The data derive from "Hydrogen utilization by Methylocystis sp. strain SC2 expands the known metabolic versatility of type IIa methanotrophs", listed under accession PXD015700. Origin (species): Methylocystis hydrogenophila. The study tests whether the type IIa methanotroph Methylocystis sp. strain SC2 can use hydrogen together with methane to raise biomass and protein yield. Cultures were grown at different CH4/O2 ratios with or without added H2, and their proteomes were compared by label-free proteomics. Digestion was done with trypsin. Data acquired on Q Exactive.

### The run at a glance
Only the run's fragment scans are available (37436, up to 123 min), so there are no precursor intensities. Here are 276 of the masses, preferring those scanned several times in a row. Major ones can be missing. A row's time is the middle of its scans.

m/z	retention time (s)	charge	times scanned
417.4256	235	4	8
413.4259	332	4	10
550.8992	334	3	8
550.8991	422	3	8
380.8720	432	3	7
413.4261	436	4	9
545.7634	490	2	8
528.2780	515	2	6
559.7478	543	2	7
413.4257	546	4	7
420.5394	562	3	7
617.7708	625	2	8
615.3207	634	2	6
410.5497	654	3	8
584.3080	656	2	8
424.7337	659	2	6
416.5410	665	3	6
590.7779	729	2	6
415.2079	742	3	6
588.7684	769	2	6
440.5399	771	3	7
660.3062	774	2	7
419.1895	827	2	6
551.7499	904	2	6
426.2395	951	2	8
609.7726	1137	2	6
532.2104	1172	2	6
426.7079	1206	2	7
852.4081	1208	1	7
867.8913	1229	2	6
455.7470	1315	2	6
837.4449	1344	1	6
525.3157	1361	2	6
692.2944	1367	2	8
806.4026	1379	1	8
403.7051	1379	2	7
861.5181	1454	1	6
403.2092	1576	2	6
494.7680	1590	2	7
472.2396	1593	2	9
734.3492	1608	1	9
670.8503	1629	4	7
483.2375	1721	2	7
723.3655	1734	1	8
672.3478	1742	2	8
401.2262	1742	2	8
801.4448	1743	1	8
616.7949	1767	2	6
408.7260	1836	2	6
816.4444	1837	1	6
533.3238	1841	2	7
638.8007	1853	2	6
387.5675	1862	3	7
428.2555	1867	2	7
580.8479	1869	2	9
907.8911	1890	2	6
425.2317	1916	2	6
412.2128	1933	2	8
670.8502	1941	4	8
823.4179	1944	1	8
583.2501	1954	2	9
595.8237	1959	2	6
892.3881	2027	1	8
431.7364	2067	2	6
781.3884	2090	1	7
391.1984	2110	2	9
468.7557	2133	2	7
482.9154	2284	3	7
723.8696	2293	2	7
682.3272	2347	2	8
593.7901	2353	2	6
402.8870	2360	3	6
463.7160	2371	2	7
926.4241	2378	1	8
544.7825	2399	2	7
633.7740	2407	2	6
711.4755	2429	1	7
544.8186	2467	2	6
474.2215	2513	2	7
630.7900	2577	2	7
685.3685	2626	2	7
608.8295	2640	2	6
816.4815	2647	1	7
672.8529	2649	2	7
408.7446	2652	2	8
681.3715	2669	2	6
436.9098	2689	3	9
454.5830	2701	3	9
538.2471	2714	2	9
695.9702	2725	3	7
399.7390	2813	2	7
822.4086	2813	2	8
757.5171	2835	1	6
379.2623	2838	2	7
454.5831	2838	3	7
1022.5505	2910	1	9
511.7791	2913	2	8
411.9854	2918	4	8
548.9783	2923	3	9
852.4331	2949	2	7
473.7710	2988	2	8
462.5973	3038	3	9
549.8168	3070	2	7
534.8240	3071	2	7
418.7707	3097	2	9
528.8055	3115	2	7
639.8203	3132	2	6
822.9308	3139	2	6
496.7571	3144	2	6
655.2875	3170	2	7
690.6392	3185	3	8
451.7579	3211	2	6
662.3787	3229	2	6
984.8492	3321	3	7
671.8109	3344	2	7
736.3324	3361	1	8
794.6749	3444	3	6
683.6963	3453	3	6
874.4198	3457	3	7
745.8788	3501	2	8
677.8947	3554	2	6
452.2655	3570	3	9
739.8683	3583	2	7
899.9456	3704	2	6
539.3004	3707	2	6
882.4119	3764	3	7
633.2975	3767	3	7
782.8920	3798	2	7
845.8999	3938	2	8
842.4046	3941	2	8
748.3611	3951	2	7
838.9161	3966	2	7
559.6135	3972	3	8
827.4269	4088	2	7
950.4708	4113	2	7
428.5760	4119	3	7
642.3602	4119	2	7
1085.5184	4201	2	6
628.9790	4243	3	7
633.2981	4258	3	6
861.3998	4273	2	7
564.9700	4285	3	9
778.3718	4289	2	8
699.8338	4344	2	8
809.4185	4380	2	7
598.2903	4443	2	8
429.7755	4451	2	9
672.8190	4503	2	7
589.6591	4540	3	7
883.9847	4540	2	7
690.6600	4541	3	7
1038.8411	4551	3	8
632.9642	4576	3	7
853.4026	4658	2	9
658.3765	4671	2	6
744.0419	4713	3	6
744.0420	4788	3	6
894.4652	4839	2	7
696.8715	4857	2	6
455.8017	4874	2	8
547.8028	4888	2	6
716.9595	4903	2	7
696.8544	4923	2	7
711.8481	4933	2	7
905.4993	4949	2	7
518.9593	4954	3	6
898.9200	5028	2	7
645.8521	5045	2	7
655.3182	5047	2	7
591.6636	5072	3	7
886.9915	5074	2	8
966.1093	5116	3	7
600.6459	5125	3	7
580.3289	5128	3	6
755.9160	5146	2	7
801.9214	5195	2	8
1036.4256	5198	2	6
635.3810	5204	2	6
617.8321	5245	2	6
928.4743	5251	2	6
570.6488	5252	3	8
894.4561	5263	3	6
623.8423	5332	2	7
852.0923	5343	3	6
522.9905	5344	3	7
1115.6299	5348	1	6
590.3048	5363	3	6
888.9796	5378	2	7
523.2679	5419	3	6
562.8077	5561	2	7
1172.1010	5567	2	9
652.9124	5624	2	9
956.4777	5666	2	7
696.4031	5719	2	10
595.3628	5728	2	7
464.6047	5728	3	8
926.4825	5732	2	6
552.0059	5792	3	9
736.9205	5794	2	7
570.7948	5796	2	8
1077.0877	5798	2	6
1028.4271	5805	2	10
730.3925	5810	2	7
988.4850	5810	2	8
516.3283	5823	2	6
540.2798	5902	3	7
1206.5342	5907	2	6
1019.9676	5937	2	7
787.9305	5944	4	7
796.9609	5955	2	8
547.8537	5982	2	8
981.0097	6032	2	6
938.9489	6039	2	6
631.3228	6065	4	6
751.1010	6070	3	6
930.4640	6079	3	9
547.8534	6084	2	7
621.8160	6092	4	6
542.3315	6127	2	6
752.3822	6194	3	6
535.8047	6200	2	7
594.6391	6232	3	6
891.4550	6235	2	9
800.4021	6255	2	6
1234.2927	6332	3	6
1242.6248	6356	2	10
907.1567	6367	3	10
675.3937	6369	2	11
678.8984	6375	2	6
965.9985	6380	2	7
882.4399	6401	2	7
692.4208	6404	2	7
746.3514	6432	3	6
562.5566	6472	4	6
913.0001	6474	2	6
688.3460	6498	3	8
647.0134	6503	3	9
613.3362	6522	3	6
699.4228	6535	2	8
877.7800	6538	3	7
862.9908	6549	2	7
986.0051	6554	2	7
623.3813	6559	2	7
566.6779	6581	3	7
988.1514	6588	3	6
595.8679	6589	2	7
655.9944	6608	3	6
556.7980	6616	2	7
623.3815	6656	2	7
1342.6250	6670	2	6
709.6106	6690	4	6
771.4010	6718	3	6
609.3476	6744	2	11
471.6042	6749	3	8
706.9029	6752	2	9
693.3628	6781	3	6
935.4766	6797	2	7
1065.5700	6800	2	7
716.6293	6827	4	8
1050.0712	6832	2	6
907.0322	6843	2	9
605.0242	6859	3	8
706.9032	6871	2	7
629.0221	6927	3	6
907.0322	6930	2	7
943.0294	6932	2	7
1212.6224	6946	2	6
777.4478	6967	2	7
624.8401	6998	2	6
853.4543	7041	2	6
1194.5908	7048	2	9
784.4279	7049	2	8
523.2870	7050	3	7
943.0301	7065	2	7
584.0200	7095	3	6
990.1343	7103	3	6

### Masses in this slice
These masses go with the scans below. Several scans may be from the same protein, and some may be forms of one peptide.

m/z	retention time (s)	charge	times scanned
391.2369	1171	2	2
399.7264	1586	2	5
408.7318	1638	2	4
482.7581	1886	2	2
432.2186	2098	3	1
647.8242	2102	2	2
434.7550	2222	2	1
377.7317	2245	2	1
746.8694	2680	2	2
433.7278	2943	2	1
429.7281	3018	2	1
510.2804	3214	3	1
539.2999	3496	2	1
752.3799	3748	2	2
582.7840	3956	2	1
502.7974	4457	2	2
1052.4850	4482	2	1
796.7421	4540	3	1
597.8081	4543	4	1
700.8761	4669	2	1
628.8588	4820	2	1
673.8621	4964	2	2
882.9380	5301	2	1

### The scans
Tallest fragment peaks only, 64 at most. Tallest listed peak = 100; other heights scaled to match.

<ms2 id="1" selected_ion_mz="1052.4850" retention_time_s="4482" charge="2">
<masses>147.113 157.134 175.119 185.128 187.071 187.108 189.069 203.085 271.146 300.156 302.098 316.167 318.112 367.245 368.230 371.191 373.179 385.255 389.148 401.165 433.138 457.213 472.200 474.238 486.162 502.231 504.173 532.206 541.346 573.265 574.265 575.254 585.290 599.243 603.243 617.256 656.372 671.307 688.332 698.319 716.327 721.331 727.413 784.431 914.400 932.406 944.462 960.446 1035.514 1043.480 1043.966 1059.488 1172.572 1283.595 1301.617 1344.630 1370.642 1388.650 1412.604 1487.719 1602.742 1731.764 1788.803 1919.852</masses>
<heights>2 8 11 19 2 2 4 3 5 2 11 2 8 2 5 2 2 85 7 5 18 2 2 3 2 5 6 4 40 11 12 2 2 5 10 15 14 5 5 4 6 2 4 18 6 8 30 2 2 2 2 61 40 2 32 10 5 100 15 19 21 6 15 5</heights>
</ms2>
Peak annotations:
175.119 y1 +R
385.255 y3 +PL
541.346 y5 +GV
656.372 y6 +D
727.413 y7 +A
784.431 y8 +G
944.462 y9 +C[Carbamidomethyl]
1059.488 y10 +D
1172.572 y11 +I
1301.617 y12 +E
1388.650 y13 +S
1487.719 y14 +V
1602.742 y15 +D
1788.803 y17 +GE
1919.852 y18 +M
185.128 b2 +IA
316.167 b3 +M
502.231 b5 +GE
617.256 b6 +D
716.327 b7 +V
932.406 b9 +SE
367.245 y3-H2O
368.230 y3-NH3
1283.595 y12-H2O
1370.642 y13-H2O
599.243 b6-H2O
698.319 b7-H2O
914.400 b9-H2O
157.134 a2
474.238 a5
688.332 a7
1043.480 precursor-H2O++
1043.966 precursor-NH3++
187.071 int(GE)
187.108 int(VS)
189.069 int(MG)
203.085 int(AM)
302.098 int(GED)
318.112 int(MGE)
389.148 int(IDC[Carbamidomethyl])
401.165 int(GEDV)
433.138 int(MGED)
Shortlist:
- IAMGEDVSEIDC[Carbamidomethyl]GADGVPLR (99%)

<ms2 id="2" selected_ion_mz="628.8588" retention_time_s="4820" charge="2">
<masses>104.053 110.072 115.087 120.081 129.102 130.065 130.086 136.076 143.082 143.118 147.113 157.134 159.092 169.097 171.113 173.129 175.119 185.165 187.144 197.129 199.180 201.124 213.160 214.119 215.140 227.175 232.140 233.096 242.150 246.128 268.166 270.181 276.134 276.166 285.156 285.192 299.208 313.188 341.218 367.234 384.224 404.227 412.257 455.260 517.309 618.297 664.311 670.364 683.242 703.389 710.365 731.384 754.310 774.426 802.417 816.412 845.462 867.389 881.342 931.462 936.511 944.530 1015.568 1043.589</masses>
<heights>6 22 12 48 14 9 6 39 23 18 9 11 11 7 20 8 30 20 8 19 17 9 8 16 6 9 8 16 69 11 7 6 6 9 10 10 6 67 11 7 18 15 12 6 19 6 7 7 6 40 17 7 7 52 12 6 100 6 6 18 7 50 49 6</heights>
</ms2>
Peak annotations:
175.119 y1 +R
276.166 y2 +T
404.227 y3 +Q
517.309 y4 +L
703.389 y5 +W
774.426 y6 +A
845.462 y7 +A
944.530 y8 +V
1015.568 y9 +A
143.082 b2 +AA
242.150 b3 +V
313.188 b4 +A
412.257 b5 +V
115.087 a2
285.192 a4
143.118 int(AV-CO)
171.113 int(AV)
270.181 int(VAV)
341.218 int(AVAV)
159.092 imm. W
Shortlist:
- AAVAVAAWLQTR (99%)

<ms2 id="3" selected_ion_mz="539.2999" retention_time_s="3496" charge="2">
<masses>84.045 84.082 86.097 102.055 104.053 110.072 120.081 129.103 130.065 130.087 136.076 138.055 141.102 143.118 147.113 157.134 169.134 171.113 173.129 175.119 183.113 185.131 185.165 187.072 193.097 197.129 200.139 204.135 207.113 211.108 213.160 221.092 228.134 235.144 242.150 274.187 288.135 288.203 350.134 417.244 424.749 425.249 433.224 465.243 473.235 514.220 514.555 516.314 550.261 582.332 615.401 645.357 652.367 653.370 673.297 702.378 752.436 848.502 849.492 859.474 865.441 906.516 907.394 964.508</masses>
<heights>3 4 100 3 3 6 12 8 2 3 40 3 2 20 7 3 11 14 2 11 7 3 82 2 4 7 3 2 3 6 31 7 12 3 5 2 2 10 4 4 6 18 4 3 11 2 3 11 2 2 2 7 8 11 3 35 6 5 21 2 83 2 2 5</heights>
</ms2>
Peak annotations:
175.119 y1 +R
288.203 y2 +L
417.244 y3 +E
516.314 y4 +V
645.357 y5 +E
702.378 y6 +G
865.441 y7 +Y
433.224 y7++
964.508 y8 +V
213.160 b2 +LV
185.165 a2
187.072 int(GE)
193.097 int(YG-CO)
221.092 int(YG)
350.134 int(YGE)
84.045 imm. E-H2O
86.097 imm. L/I
102.055 imm. E
136.076 imm. Y
Shortlist:
- LVYGEVELR (99%)

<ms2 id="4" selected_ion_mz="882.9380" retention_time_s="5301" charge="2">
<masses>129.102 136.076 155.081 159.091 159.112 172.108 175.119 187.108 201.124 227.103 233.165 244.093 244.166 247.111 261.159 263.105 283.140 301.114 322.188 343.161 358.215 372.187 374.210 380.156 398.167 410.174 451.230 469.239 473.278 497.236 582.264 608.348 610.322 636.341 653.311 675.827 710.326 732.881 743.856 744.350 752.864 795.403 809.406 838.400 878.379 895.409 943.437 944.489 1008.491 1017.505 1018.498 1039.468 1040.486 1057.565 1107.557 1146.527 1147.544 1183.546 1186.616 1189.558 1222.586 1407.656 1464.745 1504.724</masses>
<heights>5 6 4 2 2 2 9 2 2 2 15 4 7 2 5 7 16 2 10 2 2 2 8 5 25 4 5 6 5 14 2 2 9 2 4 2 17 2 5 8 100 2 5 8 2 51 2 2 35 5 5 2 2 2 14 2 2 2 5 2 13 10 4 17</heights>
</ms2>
Peak annotations:
175.119 y1 +R
322.188 y2 +F
451.230 y3 +E
582.264 y4 +M
653.311 y5 +A
710.326 y6 +G
895.409 y8 +GQ
1008.491 y9 +L
1107.557 y10 +V
1222.586 y11 +D
675.827 y12++ +Q
1407.656 y13 +G
1504.724 y14 +P
752.864 y14++
809.406 y15++ +L
261.159 b2 +FL
358.215 b3 +P
878.379 y8-NH3
743.856 y14-H2O++
744.350 y14-NH3++
233.165 a2
155.081 int(PG)
244.093 int(QD)
283.140 int(PGQ)
301.114 int(GQD)
343.161 int(QDV)
398.167 int(PGQD)
497.236 int(PGQDV)
610.322 int(PGQDVL)
Shortlist:
- FLPGQDVLGQGAMEFR (99%)

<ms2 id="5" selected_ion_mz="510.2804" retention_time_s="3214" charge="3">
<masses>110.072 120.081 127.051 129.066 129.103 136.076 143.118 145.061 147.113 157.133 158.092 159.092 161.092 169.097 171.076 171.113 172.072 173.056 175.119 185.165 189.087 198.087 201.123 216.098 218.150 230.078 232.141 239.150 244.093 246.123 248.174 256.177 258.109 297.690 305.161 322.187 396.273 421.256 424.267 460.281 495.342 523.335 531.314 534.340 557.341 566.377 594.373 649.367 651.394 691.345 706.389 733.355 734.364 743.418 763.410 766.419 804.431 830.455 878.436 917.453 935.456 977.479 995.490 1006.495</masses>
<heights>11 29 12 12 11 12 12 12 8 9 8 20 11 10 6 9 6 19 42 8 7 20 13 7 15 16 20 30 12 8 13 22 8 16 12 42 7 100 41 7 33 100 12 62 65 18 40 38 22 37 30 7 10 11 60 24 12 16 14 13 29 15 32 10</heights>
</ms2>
Peak annotations:
175.119 y1 +R
322.187 y2 +F
421.256 y3 +V
534.340 y4 +I
649.367 y5 +D
706.389 y6 +G
763.410 y7 +G
878.436 y8 +D
935.456 y9 +G
1006.495 y10 +A
256.177 b2 +VR
424.267 b4 +PA
523.335 b5 +V
594.373 b6 +A
297.690 b6++
651.394 b7 +G
766.419 b8 +D
995.490 b11 +GGD
158.092 y1-NH3
305.161 y2-NH3
917.453 y9-H2O
239.150 b2-NH3
120.081 b2-NH3++
977.479 b11-H2O
396.273 a4
495.342 a5
566.377 a6
129.066 int(AG)
143.118 int(AV-CO)
145.061 int(GD-CO)
169.097 int(PA)
171.113 int(AV)
173.056 int(GD)
230.078 int(GDG)
244.093 int(AGD)
Shortlist:
- VRPAVAGDGGDIVFR (99%)

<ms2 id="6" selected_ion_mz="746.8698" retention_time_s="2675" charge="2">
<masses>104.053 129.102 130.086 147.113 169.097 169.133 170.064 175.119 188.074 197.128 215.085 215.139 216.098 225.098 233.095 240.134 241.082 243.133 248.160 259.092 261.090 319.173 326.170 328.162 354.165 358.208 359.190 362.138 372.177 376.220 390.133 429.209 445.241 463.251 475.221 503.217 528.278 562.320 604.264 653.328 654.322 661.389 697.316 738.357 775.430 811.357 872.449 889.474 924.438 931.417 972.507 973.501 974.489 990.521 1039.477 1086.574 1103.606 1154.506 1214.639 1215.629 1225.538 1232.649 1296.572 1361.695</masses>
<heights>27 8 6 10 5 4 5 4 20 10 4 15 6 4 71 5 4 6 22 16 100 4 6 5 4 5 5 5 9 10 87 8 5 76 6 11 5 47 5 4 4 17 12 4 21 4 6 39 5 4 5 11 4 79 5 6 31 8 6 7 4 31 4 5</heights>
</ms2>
Peak annotations: no assignments
Shortlist: no reliable match

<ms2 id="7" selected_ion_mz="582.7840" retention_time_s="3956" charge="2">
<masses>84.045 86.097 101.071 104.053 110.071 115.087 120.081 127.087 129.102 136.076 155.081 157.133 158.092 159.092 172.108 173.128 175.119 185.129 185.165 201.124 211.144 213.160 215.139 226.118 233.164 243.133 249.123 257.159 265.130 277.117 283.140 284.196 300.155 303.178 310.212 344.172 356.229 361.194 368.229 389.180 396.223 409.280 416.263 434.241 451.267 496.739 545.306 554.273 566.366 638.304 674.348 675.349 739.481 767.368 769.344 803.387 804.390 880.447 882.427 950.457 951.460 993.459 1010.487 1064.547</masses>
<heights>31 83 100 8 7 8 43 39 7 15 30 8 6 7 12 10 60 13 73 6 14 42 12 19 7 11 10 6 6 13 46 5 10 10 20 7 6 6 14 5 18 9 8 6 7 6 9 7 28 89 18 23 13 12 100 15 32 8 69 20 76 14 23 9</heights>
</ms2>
Peak annotations:
175.119 y1 +R
361.194 y2 +W
638.304 y5 +GGY
769.344 y6 +M
882.427 y7 +L
1010.487 y8 +Q
554.273 y9++ +P
155.081 b2 +GP
283.140 b3 +Q
396.223 b4 +L
158.092 y1-NH3
344.172 y2-NH3
993.459 y8-NH3
265.130 b3-H2O
127.087 a2
368.229 a4
226.118 int(PQ)
84.045 imm. Q-NH3
86.097 imm. L/I
101.071 imm. Q
104.053 imm. M
136.076 imm. Y
159.092 imm. W
Shortlist:
- GPQLMGGYWR (99%)

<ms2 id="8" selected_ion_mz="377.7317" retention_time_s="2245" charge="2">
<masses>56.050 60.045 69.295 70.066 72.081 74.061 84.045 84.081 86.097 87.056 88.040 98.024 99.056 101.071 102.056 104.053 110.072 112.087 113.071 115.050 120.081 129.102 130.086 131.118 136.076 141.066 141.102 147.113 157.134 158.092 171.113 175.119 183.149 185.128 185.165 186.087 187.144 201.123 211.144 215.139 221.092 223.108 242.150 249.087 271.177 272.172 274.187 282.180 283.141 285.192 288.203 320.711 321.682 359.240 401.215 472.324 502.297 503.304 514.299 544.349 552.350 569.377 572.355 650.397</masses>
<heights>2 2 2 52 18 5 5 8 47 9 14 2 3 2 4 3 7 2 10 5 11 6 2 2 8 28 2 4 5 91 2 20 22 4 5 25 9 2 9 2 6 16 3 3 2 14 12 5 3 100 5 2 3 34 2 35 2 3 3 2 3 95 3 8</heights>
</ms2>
Peak annotations:
175.119 y1 +R
288.203 y2 +L
359.240 y3 +A
472.324 y4 +L
569.377 y5 +P
285.192 y5++
186.087 b2 +GQ
283.141 b3 +P
271.177 y2-NH3
552.350 y5-NH3
158.092 a2
157.134 int(LA-CO)
183.149 int(PL-CO)
185.128 int(LA)
211.144 int(PL)
282.180 int(PLA)
70.066 imm. P
84.045 imm. Q-NH3
86.097 imm. L/I
101.071 imm. Q
112.087 imm. R-NH3
Shortlist:
- GQPLALR (95%)

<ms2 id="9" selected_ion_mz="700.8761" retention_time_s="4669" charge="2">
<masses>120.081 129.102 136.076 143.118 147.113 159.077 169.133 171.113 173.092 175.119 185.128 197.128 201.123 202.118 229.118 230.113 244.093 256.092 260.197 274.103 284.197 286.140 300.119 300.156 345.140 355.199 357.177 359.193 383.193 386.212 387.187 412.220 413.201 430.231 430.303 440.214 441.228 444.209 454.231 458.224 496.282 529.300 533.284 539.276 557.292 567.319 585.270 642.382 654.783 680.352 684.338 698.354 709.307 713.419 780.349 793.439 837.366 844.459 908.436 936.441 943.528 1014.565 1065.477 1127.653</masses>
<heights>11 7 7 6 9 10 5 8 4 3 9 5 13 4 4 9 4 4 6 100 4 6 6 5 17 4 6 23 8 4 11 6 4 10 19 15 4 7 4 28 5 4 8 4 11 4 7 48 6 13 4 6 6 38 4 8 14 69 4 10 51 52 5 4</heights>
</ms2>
Peak annotations:
147.113 y1 +K
260.197 y2 +I
430.303 y4 +GL
642.382 y6 +PD
713.419 y7 +A
844.459 y8 +M
943.528 y9 +V
1014.565 y10 +A
1127.653 y11 +I
159.077 b2 +TG
274.103 b3 +D
387.187 b4 +I
458.224 b5 +A
557.292 b6 +V
129.102 y1-H2O
256.092 b3-H2O
440.214 b5-H2O
359.193 a4
430.231 a5
529.300 a6
143.118 int(AV-CO)
171.113 int(AV)
185.128 int(IA)
201.123 int(DI-CO)
229.118 int(DI)
284.197 int(IAV)
286.140 int(GDI)
300.156 int(DIA)
357.177 int(GDIA)
383.193 int(PDGL)
Shortlist:
- TGDIAVMAPDGLIK (99%)

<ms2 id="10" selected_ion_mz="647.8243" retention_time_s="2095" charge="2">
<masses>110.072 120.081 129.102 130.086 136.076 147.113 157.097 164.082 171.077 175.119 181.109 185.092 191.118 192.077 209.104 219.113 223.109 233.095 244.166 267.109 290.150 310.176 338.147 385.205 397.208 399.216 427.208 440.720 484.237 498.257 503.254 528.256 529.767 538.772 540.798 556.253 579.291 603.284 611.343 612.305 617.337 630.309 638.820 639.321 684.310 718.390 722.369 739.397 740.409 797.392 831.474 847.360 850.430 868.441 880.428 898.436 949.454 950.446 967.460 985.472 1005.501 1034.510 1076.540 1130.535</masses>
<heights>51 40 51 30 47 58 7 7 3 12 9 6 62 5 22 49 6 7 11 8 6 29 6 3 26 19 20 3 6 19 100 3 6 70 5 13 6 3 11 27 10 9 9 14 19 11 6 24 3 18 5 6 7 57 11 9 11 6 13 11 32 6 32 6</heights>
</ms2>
Peak annotations:
147.113 y1 +K
310.176 y2 +Y
397.208 y3 +S
498.257 y4 +T
611.343 y5 +L
739.397 y6 +Q
868.441 y7 +E
1005.501 y8 +H
503.254 y8++
1076.540 y9 +A
538.772 y9++
612.305 y10++ +F
219.113 b2 +AF
290.150 b3 +A
427.208 b4 +H
556.253 b5 +E
684.310 b6 +Q
797.392 b7 +L
898.436 b8 +T
985.472 b9 +S
129.102 y1-H2O
130.086 y1-NH3
722.369 y6-NH3
850.430 y7-H2O
529.767 y9-H2O++
880.428 b8-H2O
440.720 b8-H2O++
967.460 b9-H2O
484.237 b9-H2O++
1130.535 b10-H2O
191.118 a2
399.216 a4
528.256 a5
638.820 precursor-H2O++
181.109 int(AH-CO)
209.104 int(AH)
267.109 int(HE)
338.147 int(AHE)
110.072 imm. H
120.081 imm. F
136.076 imm. Y
Shortlist:
- AFAHEQLTSYK (99%)

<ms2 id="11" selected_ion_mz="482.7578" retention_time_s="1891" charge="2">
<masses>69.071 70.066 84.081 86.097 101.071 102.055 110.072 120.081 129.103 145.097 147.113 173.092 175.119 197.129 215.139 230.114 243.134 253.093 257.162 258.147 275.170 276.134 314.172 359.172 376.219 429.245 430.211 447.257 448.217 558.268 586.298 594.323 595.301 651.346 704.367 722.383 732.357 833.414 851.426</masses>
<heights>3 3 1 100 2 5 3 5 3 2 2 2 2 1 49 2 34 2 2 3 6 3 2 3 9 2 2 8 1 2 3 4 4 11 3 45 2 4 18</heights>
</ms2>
Peak annotations:
147.113 y1 +K
275.170 y2 +Q
376.219 y3 +T
447.257 y4 +A
594.323 y5 +F
651.346 y6 +G
722.383 y7 +A
851.426 y8 +E
243.134 b2 +IE
314.172 b3 +A
129.103 y1-H2O
257.162 y2-H2O
258.147 y2-NH3
429.245 y4-H2O
704.367 y7-H2O
833.414 y8-H2O
215.139 a2
145.097 int(AT-CO)
173.092 int(AT)
230.114 int(TQ)
276.134 int(AGF)
448.217 int(FATQ)
84.081 imm. K-NH3
86.097 imm. L/I
101.071 imm. Q
102.055 imm. E
120.081 imm. F
Shortlist:
- IEAGFATQK (99%)

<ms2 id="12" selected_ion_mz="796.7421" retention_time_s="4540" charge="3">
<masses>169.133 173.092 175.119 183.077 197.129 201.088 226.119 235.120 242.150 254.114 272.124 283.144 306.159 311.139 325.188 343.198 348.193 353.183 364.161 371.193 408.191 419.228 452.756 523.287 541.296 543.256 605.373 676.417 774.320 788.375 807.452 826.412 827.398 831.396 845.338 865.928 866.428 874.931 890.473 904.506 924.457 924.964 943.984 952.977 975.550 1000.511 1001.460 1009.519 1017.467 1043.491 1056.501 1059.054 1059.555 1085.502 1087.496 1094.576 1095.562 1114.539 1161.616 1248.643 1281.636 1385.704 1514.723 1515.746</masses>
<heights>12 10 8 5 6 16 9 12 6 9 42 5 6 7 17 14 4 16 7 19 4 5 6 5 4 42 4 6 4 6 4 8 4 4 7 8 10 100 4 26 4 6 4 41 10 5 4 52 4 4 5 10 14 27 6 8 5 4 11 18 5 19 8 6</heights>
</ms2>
Peak annotations:
175.119 y1 +R
605.373 y5
676.417 y6 +A
807.452 y7 +M
904.506 y8 +P
452.756 y8++
975.550 y9 +A
1161.616 y11 +GE
1248.643 y12 +S
1385.704 y13 +H
1514.723 y14 +E
826.412 y15++ +H
874.931 y16++ +P
924.457 y17++ +V
952.977 y18++ +G
1009.519 y19++ +I
1059.054 y20++ +V
1094.576 y21++ +A
201.088 b2 +EA
272.124 b3 +A
371.193 b4 +V
541.296 b6 +IG
865.928 y16-H2O++
866.428 y16-NH3++
943.984 y18-H2O++
1000.511 y19-H2O++
183.077 b2-H2O
254.114 b3-H2O
353.183 b4-H2O
523.287 b6-H2O
173.092 a2
343.198 a4
169.133 int(VP-CO)
197.129 int(VP)
235.120 int(PH)
242.150 int(AAV)
364.161 int(PHE)
924.964 y17++ iso1
1059.555 y20++ iso1
Shortlist:
- EAAVIGVPHEHSGEAPMAFIVAR (99%)

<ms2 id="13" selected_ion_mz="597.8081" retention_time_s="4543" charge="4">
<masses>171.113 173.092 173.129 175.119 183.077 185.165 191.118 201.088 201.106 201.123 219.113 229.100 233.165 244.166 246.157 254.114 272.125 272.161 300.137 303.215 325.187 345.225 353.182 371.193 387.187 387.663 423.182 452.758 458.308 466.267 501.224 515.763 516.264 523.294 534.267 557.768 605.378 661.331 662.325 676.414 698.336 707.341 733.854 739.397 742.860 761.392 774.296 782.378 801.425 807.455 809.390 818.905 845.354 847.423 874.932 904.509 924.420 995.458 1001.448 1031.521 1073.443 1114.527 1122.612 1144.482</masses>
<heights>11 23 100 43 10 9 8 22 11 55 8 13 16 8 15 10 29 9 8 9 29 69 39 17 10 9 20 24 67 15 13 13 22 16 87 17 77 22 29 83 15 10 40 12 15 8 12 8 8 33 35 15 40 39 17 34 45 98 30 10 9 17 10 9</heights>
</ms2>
The same neutral mass as scan 12, at another charge and at about the same time. Recurring here: that scan's b4, y1, y5, y6, y7, y8, y8++ and y16++.
Peak annotations:
175.119 y1 +R
246.157 y2 +A
345.225 y3 +V
458.308 y4 +I
605.378 y5 +F
676.414 y6 +A
807.455 y7 +M
904.509 y8 +P
452.758 y8++
874.932 y16++
201.088 b2 +EA
272.125 b3 +A
371.193 b4 +V
707.341 b14++
742.860 b15++ +A
183.077 b2-H2O
254.114 b3-H2O
353.182 b4-H2O
466.267 b5-H2O
698.336 b14-H2O++
733.854 b15-H2O++
782.378 b16-H2O++
173.092 a2
171.113 int(AV)
191.118 int(AF-CO)
201.106 int(PM-CO)
219.113 int(AF)
229.100 int(PM)
300.137 int(APM)
501.224 int(PHEH)
Shortlist:
- EAAVIGVPHEHSGEAPMAFIVAR (99%)
Probably co-isolated: SLADFQPFDR, 2+, precursor 598.29. Ions: b2 201.123, b3 272.161, b4 387.187, y4 534.267, y5 662.325, y6 809.390, y7 924.420, y8 995.458

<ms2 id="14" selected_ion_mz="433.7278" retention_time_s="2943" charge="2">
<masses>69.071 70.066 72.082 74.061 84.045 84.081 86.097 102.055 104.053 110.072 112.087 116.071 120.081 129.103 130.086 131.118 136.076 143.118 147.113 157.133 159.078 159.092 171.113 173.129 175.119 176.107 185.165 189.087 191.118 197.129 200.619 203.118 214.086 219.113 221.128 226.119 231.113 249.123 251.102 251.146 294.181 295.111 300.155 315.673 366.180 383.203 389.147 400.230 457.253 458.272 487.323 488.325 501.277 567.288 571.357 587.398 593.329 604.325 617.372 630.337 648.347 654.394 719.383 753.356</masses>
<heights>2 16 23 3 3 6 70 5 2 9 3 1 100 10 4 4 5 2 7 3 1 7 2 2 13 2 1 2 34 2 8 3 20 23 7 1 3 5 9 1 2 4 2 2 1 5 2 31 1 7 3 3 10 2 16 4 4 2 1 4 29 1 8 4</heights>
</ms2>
Peak annotations:
175.119 y1 +R
400.230 y4 +PGA
200.619 y4++
501.277 y5 +T
648.347 y6 +F
719.383 y7 +A
219.113 b2 +FA
366.180 b3 +F
383.203 y4-NH3
630.337 y6-H2O
315.673 y6-H2O++
191.118 a2
221.128 int(FT-CO)
226.119 int(PGA)
231.113 int(FT-H2O)
249.123 int(FT)
70.066 imm. P
74.061 imm. T
112.087 imm. R-NH3
120.081 imm. F
Shortlist:
- FAFTPGAR (80%)

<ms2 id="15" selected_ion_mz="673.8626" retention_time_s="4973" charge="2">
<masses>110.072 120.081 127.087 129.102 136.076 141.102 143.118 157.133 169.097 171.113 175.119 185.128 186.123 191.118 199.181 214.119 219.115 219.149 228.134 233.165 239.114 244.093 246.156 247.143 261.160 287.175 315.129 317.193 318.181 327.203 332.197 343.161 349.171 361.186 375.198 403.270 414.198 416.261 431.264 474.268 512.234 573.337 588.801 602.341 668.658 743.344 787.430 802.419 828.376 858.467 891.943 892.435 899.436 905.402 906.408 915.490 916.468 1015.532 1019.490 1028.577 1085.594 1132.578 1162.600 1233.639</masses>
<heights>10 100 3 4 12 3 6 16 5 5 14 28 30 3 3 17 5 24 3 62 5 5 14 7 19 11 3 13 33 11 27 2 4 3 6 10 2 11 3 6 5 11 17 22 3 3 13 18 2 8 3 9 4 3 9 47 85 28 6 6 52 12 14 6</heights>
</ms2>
Peak annotations:
175.119 y1 +R
246.156 y2 +A
317.193 y3 +A
416.261 y4 +V
602.341 y5 +W
802.419 y7 +EA
916.468 y8 +N
1015.532 y9 +V
1162.600 y10 +F
1233.639 y11 +A
185.128 b2 +LA
332.197 b3 +F
431.264 b4 +V
899.436 y8-NH3
157.133 a2
403.270 a4
143.118 int(VA-CO)
171.113 int(VA)
186.123 int(VN-CO)
214.119 int(VN)
219.149 int(FV-CO)
244.093 int(NE)
247.143 int(FV)
315.129 int(NEA)
343.161 int(VNE)
361.186 int(FVN)
414.198 int(VNEA)
120.081 imm. F
Shortlist:
- LAFVNEAWVAAR (99%)
Probably co-isolated: FIGLGADVVVEAR, 2+, precursor 673.38. Ions: b2 261.160, b3 318.181, y3 375.198, y4 474.268, y5 573.337, y7 787.430, y8 858.467, y9 915.490, y10 1028.577, y11 1085.594

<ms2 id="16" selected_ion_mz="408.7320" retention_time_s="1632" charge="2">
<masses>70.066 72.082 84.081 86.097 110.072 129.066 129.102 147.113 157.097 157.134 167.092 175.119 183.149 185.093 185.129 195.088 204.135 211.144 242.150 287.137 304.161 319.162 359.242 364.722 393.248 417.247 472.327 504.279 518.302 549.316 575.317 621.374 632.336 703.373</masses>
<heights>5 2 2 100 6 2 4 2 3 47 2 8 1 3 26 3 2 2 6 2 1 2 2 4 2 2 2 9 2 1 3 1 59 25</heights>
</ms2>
Peak annotations:
175.119 y1 +R
304.161 y2 +E
417.247 y3 +L
504.279 y4 +S
575.317 y5 +A
632.336 y6 +G
703.373 y7 +A
185.129 b2 +LA
242.150 b3 +G
287.137 y2-NH3
157.134 a2
129.066 int(AG)
86.097 imm. L/I
Shortlist:
- LAGASLER (99%)

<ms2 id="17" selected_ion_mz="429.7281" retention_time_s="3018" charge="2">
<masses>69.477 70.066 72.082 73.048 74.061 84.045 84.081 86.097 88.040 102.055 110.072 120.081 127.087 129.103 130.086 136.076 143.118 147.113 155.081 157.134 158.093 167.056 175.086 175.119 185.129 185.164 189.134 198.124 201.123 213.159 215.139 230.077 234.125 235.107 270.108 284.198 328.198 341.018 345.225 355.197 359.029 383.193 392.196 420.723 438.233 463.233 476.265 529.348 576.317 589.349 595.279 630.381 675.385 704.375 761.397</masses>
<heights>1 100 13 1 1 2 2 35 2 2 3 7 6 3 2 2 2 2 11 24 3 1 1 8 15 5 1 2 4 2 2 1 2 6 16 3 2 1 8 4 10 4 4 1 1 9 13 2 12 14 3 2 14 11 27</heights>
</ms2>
Peak annotations:
175.119 y1 +R
345.225 y3 +GL
476.265 y4 +M
589.349 y5 +L
704.375 y6 +D
761.397 y7 +G
155.081 b2 +PG
270.108 b3 +D
383.193 b4 +L
158.093 y1-NH3
328.198 y3-NH3
127.087 a2
355.197 a4
420.723 precursor-H2O++
70.066 imm. P
86.097 imm. L/I
88.040 imm. D
Shortlist:
- PGDLMGLR (99%)

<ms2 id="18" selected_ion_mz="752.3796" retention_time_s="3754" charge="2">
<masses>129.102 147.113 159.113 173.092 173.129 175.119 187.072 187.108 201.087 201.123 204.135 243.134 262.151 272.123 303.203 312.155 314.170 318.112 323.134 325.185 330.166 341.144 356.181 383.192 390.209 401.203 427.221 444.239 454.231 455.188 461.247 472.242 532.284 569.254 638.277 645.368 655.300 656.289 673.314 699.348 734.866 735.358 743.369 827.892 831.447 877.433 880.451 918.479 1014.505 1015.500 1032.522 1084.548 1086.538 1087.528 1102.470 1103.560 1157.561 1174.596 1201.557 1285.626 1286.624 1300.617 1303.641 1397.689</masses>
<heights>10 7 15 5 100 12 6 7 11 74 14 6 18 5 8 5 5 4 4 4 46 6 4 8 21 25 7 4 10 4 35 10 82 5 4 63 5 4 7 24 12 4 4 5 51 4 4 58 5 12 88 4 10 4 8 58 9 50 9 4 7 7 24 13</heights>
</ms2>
Peak annotations:
175.119 y1 +R
262.151 y2 +S
390.209 y3 +Q
461.247 y4 +A
532.284 y5 +A
645.368 y6 +I
831.447 y7 +W
918.479 y8 +S
1032.522 y9 +N
1103.560 y10 +A
1174.596 y11 +A
1303.641 y12 +E
201.123 b2 +SL
330.166 b3 +E
401.203 b4 +A
472.242 b5 +A
673.314 b7 +NS
1014.505 y9-H2O
1015.500 y9-NH3
1086.538 y10-NH3
1157.561 y11-NH3
1285.626 y12-H2O
1286.624 y12-NH3
312.155 b3-H2O
383.192 b4-H2O
454.231 b5-H2O
569.254 b6-NH3
655.300 b7-H2O
656.289 b7-NH3
173.129 a2
743.369 precursor-H2O++
173.092 int(EA-CO)
201.087 int(EA)
243.134 int(LE)
272.123 int(EAA)
314.170 int(LEA)
Shortlist:
- SLEAANSWIAAQSR (99%)

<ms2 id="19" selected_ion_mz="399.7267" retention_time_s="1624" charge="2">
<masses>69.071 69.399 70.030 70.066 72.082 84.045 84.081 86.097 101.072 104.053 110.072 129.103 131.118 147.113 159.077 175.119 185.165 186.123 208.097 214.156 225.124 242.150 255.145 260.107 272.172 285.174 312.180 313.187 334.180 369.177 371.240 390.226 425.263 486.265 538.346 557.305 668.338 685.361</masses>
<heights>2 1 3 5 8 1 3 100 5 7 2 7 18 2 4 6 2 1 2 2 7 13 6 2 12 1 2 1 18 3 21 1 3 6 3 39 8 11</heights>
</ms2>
Peak annotations:
175.119 y1 +R
312.180 y2 +H
425.263 y3 +L
538.346 y4 +L
260.107 b3 +GAM
101.072 a2
390.226 precursor-H2O++
86.097 imm. L/I
104.053 imm. M
110.072 imm. H
Shortlist:
- GAMLLHR with an M+1 precursor (50%)

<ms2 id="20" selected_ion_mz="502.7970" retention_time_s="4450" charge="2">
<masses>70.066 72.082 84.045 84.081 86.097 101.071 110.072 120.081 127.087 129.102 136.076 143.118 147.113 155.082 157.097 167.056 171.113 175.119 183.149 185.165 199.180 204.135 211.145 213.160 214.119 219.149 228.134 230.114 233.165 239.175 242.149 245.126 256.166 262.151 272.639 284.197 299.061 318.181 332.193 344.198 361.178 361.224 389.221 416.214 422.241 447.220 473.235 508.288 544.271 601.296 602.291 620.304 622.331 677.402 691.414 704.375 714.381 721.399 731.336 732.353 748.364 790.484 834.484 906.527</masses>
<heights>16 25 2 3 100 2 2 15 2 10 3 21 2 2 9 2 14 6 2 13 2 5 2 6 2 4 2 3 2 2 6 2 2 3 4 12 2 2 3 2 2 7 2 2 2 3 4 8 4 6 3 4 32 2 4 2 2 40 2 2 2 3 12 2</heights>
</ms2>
Peak annotations:
175.119 y1 +R
262.151 y2 +S
361.224 y3 +V
508.288 y4 +F
622.331 y5 +N
721.399 y6 +V
834.484 y7 +I
171.113 b2 +GL
284.197 b3 +I
245.126 y2-NH3
704.375 y6-NH3
143.118 a2
185.165 int(IV-CO)
213.160 int(IV)
214.119 int(VN)
72.082 imm. V
86.097 imm. L/I
120.081 imm. F
Shortlist:
- GLIVNFVSR (99%)

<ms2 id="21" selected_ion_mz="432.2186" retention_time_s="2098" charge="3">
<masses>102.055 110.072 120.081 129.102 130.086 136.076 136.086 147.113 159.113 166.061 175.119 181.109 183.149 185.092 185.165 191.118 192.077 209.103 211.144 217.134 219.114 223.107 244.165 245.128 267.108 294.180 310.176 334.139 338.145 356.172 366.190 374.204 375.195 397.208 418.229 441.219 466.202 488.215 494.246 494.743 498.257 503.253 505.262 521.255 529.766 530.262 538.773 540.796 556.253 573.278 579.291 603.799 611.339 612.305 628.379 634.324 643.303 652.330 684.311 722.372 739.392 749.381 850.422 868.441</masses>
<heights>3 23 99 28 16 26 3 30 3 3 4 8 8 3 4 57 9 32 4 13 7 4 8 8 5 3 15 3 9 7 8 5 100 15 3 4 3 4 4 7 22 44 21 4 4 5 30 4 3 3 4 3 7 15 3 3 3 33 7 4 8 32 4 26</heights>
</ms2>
Same neutral mass as scan 10, at another charge and at about the same time. The peaks in common include scan 10's y3, y4, y5, y6, y7, y8++, y9++ and y10++.
Peak annotations:
147.113 y1 +K
310.176 y2 +Y
397.208 y3 +S
498.257 y4 +T
611.339 y5 +L
739.392 y6 +Q
868.441 y7 +E
503.253 y8++ +H
538.773 y9++ +A
612.305 y10++ +F
219.114 b2 +AF
556.253 b5 +AHE
684.311 b6 +Q
129.102 y1-H2O
130.086 y1-NH3
722.372 y6-NH3
494.246 y8-H2O++
494.743 y8-NH3++
529.766 y9-H2O++
530.262 y9-NH3++
603.799 y10-NH3++
191.118 a2
181.109 int(AH-CO)
209.103 int(AH)
267.108 int(HE)
338.145 int(AHE)
356.172 int(FAH)
466.202 int(AHEQ)
102.055 imm. E
110.072 imm. H
120.081 imm. F
136.076 imm. Y
Shortlist:
- AFAHEQLTSYK (99%)

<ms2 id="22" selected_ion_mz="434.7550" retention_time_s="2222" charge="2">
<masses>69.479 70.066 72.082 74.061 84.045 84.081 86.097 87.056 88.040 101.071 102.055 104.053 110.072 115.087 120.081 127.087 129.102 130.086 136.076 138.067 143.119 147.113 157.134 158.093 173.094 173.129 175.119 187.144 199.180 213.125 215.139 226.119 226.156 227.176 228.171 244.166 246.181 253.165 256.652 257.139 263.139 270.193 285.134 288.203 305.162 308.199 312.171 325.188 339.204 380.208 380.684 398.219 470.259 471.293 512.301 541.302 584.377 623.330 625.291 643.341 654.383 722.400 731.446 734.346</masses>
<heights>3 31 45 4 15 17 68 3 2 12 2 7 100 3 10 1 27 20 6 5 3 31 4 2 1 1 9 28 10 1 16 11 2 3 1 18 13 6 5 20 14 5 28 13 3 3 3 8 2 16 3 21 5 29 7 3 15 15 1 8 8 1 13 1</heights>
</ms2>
Peak annotations:
147.113 y1 +K
246.181 y2 +V
471.293 y4 +PQ
584.377 y5 +L
731.446 y6 +F
285.134 b2 +HF
398.219 b3 +L
623.330 b5 +PQ
312.171 b5++
722.400 b6 +V
129.102 y1-H2O
130.086 y1-NH3
228.171 y2-H2O
380.208 b3-H2O
257.139 a2
226.119 int(PQ)
325.188 int(PQV)
339.204 int(LPQ)
70.066 imm. P
72.082 imm. V
84.045 imm. Q-NH3
84.081 imm. K-NH3
86.097 imm. L/I
101.071 imm. Q
110.072 imm. H
120.081 imm. F
Shortlist:
- HFLPQVK (99%)

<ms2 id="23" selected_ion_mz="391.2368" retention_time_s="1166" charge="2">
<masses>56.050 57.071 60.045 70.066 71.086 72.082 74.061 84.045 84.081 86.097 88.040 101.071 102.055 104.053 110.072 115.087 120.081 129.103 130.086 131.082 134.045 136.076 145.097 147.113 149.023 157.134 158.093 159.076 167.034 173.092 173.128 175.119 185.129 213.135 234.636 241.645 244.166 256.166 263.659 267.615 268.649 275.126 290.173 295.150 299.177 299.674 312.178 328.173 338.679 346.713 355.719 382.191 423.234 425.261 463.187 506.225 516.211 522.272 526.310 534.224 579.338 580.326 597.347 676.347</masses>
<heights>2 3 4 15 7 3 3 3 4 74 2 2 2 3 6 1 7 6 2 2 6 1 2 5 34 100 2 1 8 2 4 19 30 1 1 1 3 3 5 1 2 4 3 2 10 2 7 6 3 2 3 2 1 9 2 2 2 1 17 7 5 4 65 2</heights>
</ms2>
Peak annotations:
175.119 y1 +R
312.178 y2 +H
425.261 y3 +L
526.310 y4 +T
263.659 y4++
597.347 y5 +A
299.177 y5++
355.719 y6++ +I
185.129 b2 +AI
256.166 b3 +A
158.093 y1-NH3
295.150 y2-NH3
579.338 y5-H2O
580.326 y5-NH3
290.173 y5-H2O++
346.713 y6-H2O++
157.134 a2
145.097 int(AT-CO)
173.092 int(AT)
423.234 int(ATLH)
74.061 imm. T
86.097 imm. L/I
110.072 imm. H
Shortlist:
- AIATLHR (99%)

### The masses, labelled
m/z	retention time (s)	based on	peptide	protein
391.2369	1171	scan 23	AIATLHR	Bifunctional protein-serine/threonine kinase/phosphatase (A0A3G8M6Z1)
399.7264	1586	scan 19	GAMLLHR with an M+1 precursor (uncertain)	Long-chain-fatty-acid--CoA ligase (A0A3G8M2T1), if the peptide is right
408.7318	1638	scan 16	LAGASLER	Bifunctional protein-serine/threonine kinase/phosphatase (A0A3G8M6Z1)
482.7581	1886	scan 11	IEAGFATQK	Bifunctional protein-serine/threonine kinase/phosphatase (A0A3G8M6Z1)
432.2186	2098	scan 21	AFAHEQLTSYK	Long-chain-fatty-acid--CoA ligase (A0A3G8M2T1)
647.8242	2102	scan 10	AFAHEQLTSYK	Long-chain-fatty-acid--CoA ligase (A0A3G8M2T1)
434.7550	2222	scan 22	HFLPQVK	NifU family protein (A0A3G8M295)
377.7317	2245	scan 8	GQPLALR	a variant or close relative of Bifunctional protein-serine/threonine kinase/phosphatase (A0A3G8M6Z1)
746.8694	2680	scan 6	unassigned	-
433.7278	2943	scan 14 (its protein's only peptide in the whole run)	FAFTPGAR (uncertain)	Peptidase S54 rhomboid domain-containing protein (A0A9W6GVC4), if the peptide is right (rests on one peptide)
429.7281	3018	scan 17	PGDLMGLR	Long-chain-fatty-acid--CoA ligase (A0A3G8M2T1)
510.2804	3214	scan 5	VRPAVAGDGGDIVFR	NifU family protein (A0A3G8M295)
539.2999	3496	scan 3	LVYGEVELR	RHS repeat protein (A0ABX6EI74)
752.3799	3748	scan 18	SLEAANSWIAAQSR	Bifunctional protein-serine/threonine kinase/phosphatase (A0A3G8M6Z1)
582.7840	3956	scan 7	GPQLMGGYWR	Long-chain-fatty-acid--CoA ligase (A0A3G8M2T1)
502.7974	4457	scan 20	GLIVNFVSR	Long-chain-fatty-acid--CoA ligase (A0A3G8M2T1)
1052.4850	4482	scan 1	IAMGEDVSEIDC[Carbamidomethyl]GADGVPLR	RHS repeat protein (A0ABX6EI74)
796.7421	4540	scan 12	EAAVIGVPHEHSGEAPMAFIVAR	Long-chain-fatty-acid--CoA ligase (A0A3G8M2T1)
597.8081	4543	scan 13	EAAVIGVPHEHSGEAPMAFIVAR	Long-chain-fatty-acid--CoA ligase (A0A3G8M2T1)
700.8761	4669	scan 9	TGDIAVMAPDGLIK	Long-chain-fatty-acid--CoA ligase (A0A3G8M2T1)
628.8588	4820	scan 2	AAVAVAAWLQTR	Long-chain-fatty-acid--CoA ligase (A0A3G8M2T1)
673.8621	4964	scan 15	LAFVNEAWVAAR	Bifunctional protein-serine/threonine kinase/phosphatase (A0A3G8M6Z1)
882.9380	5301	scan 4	FLPGQDVLGQGAMEFR	NifU family protein (A0A3G8M295)

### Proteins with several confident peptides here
- Scans 1 and 3: 2 peptides of RHS repeat protein (F7D13_10830, A0ABX6EI74, Methylocystis rosea). These scans cover residues 61-69 and 85-104 of its 105 residues.
- Scans 2, 7, 9, 10, 12, 13, 17, 20 and 21: 7 peptides of Long-chain-fatty-acid--CoA ligase (EHO51_02030, A0A3G8M2T1, Methylocystis rosea). These scans cover residues 69-80, 163-179, 421-430, 447-460, 493-515 and 526-536 of its 586 residues. Scan 19 may belong here too.
- Scans 4, 5 and 22: 3 peptides of NifU family protein (EHO51_04705, A0A3G8M295, Methylocystis rosea). These scans cover residues 16-31, 125-139 and 174-180 of its 185 residues.
- Scans 8, 11, 15, 16, 18 and 23: 6 peptides of Bifunctional protein-serine/threonine kinase/phosphatase (EHO51_13480, A0A3G8M6Z1, Methylocystis rosea) or of its close relatives.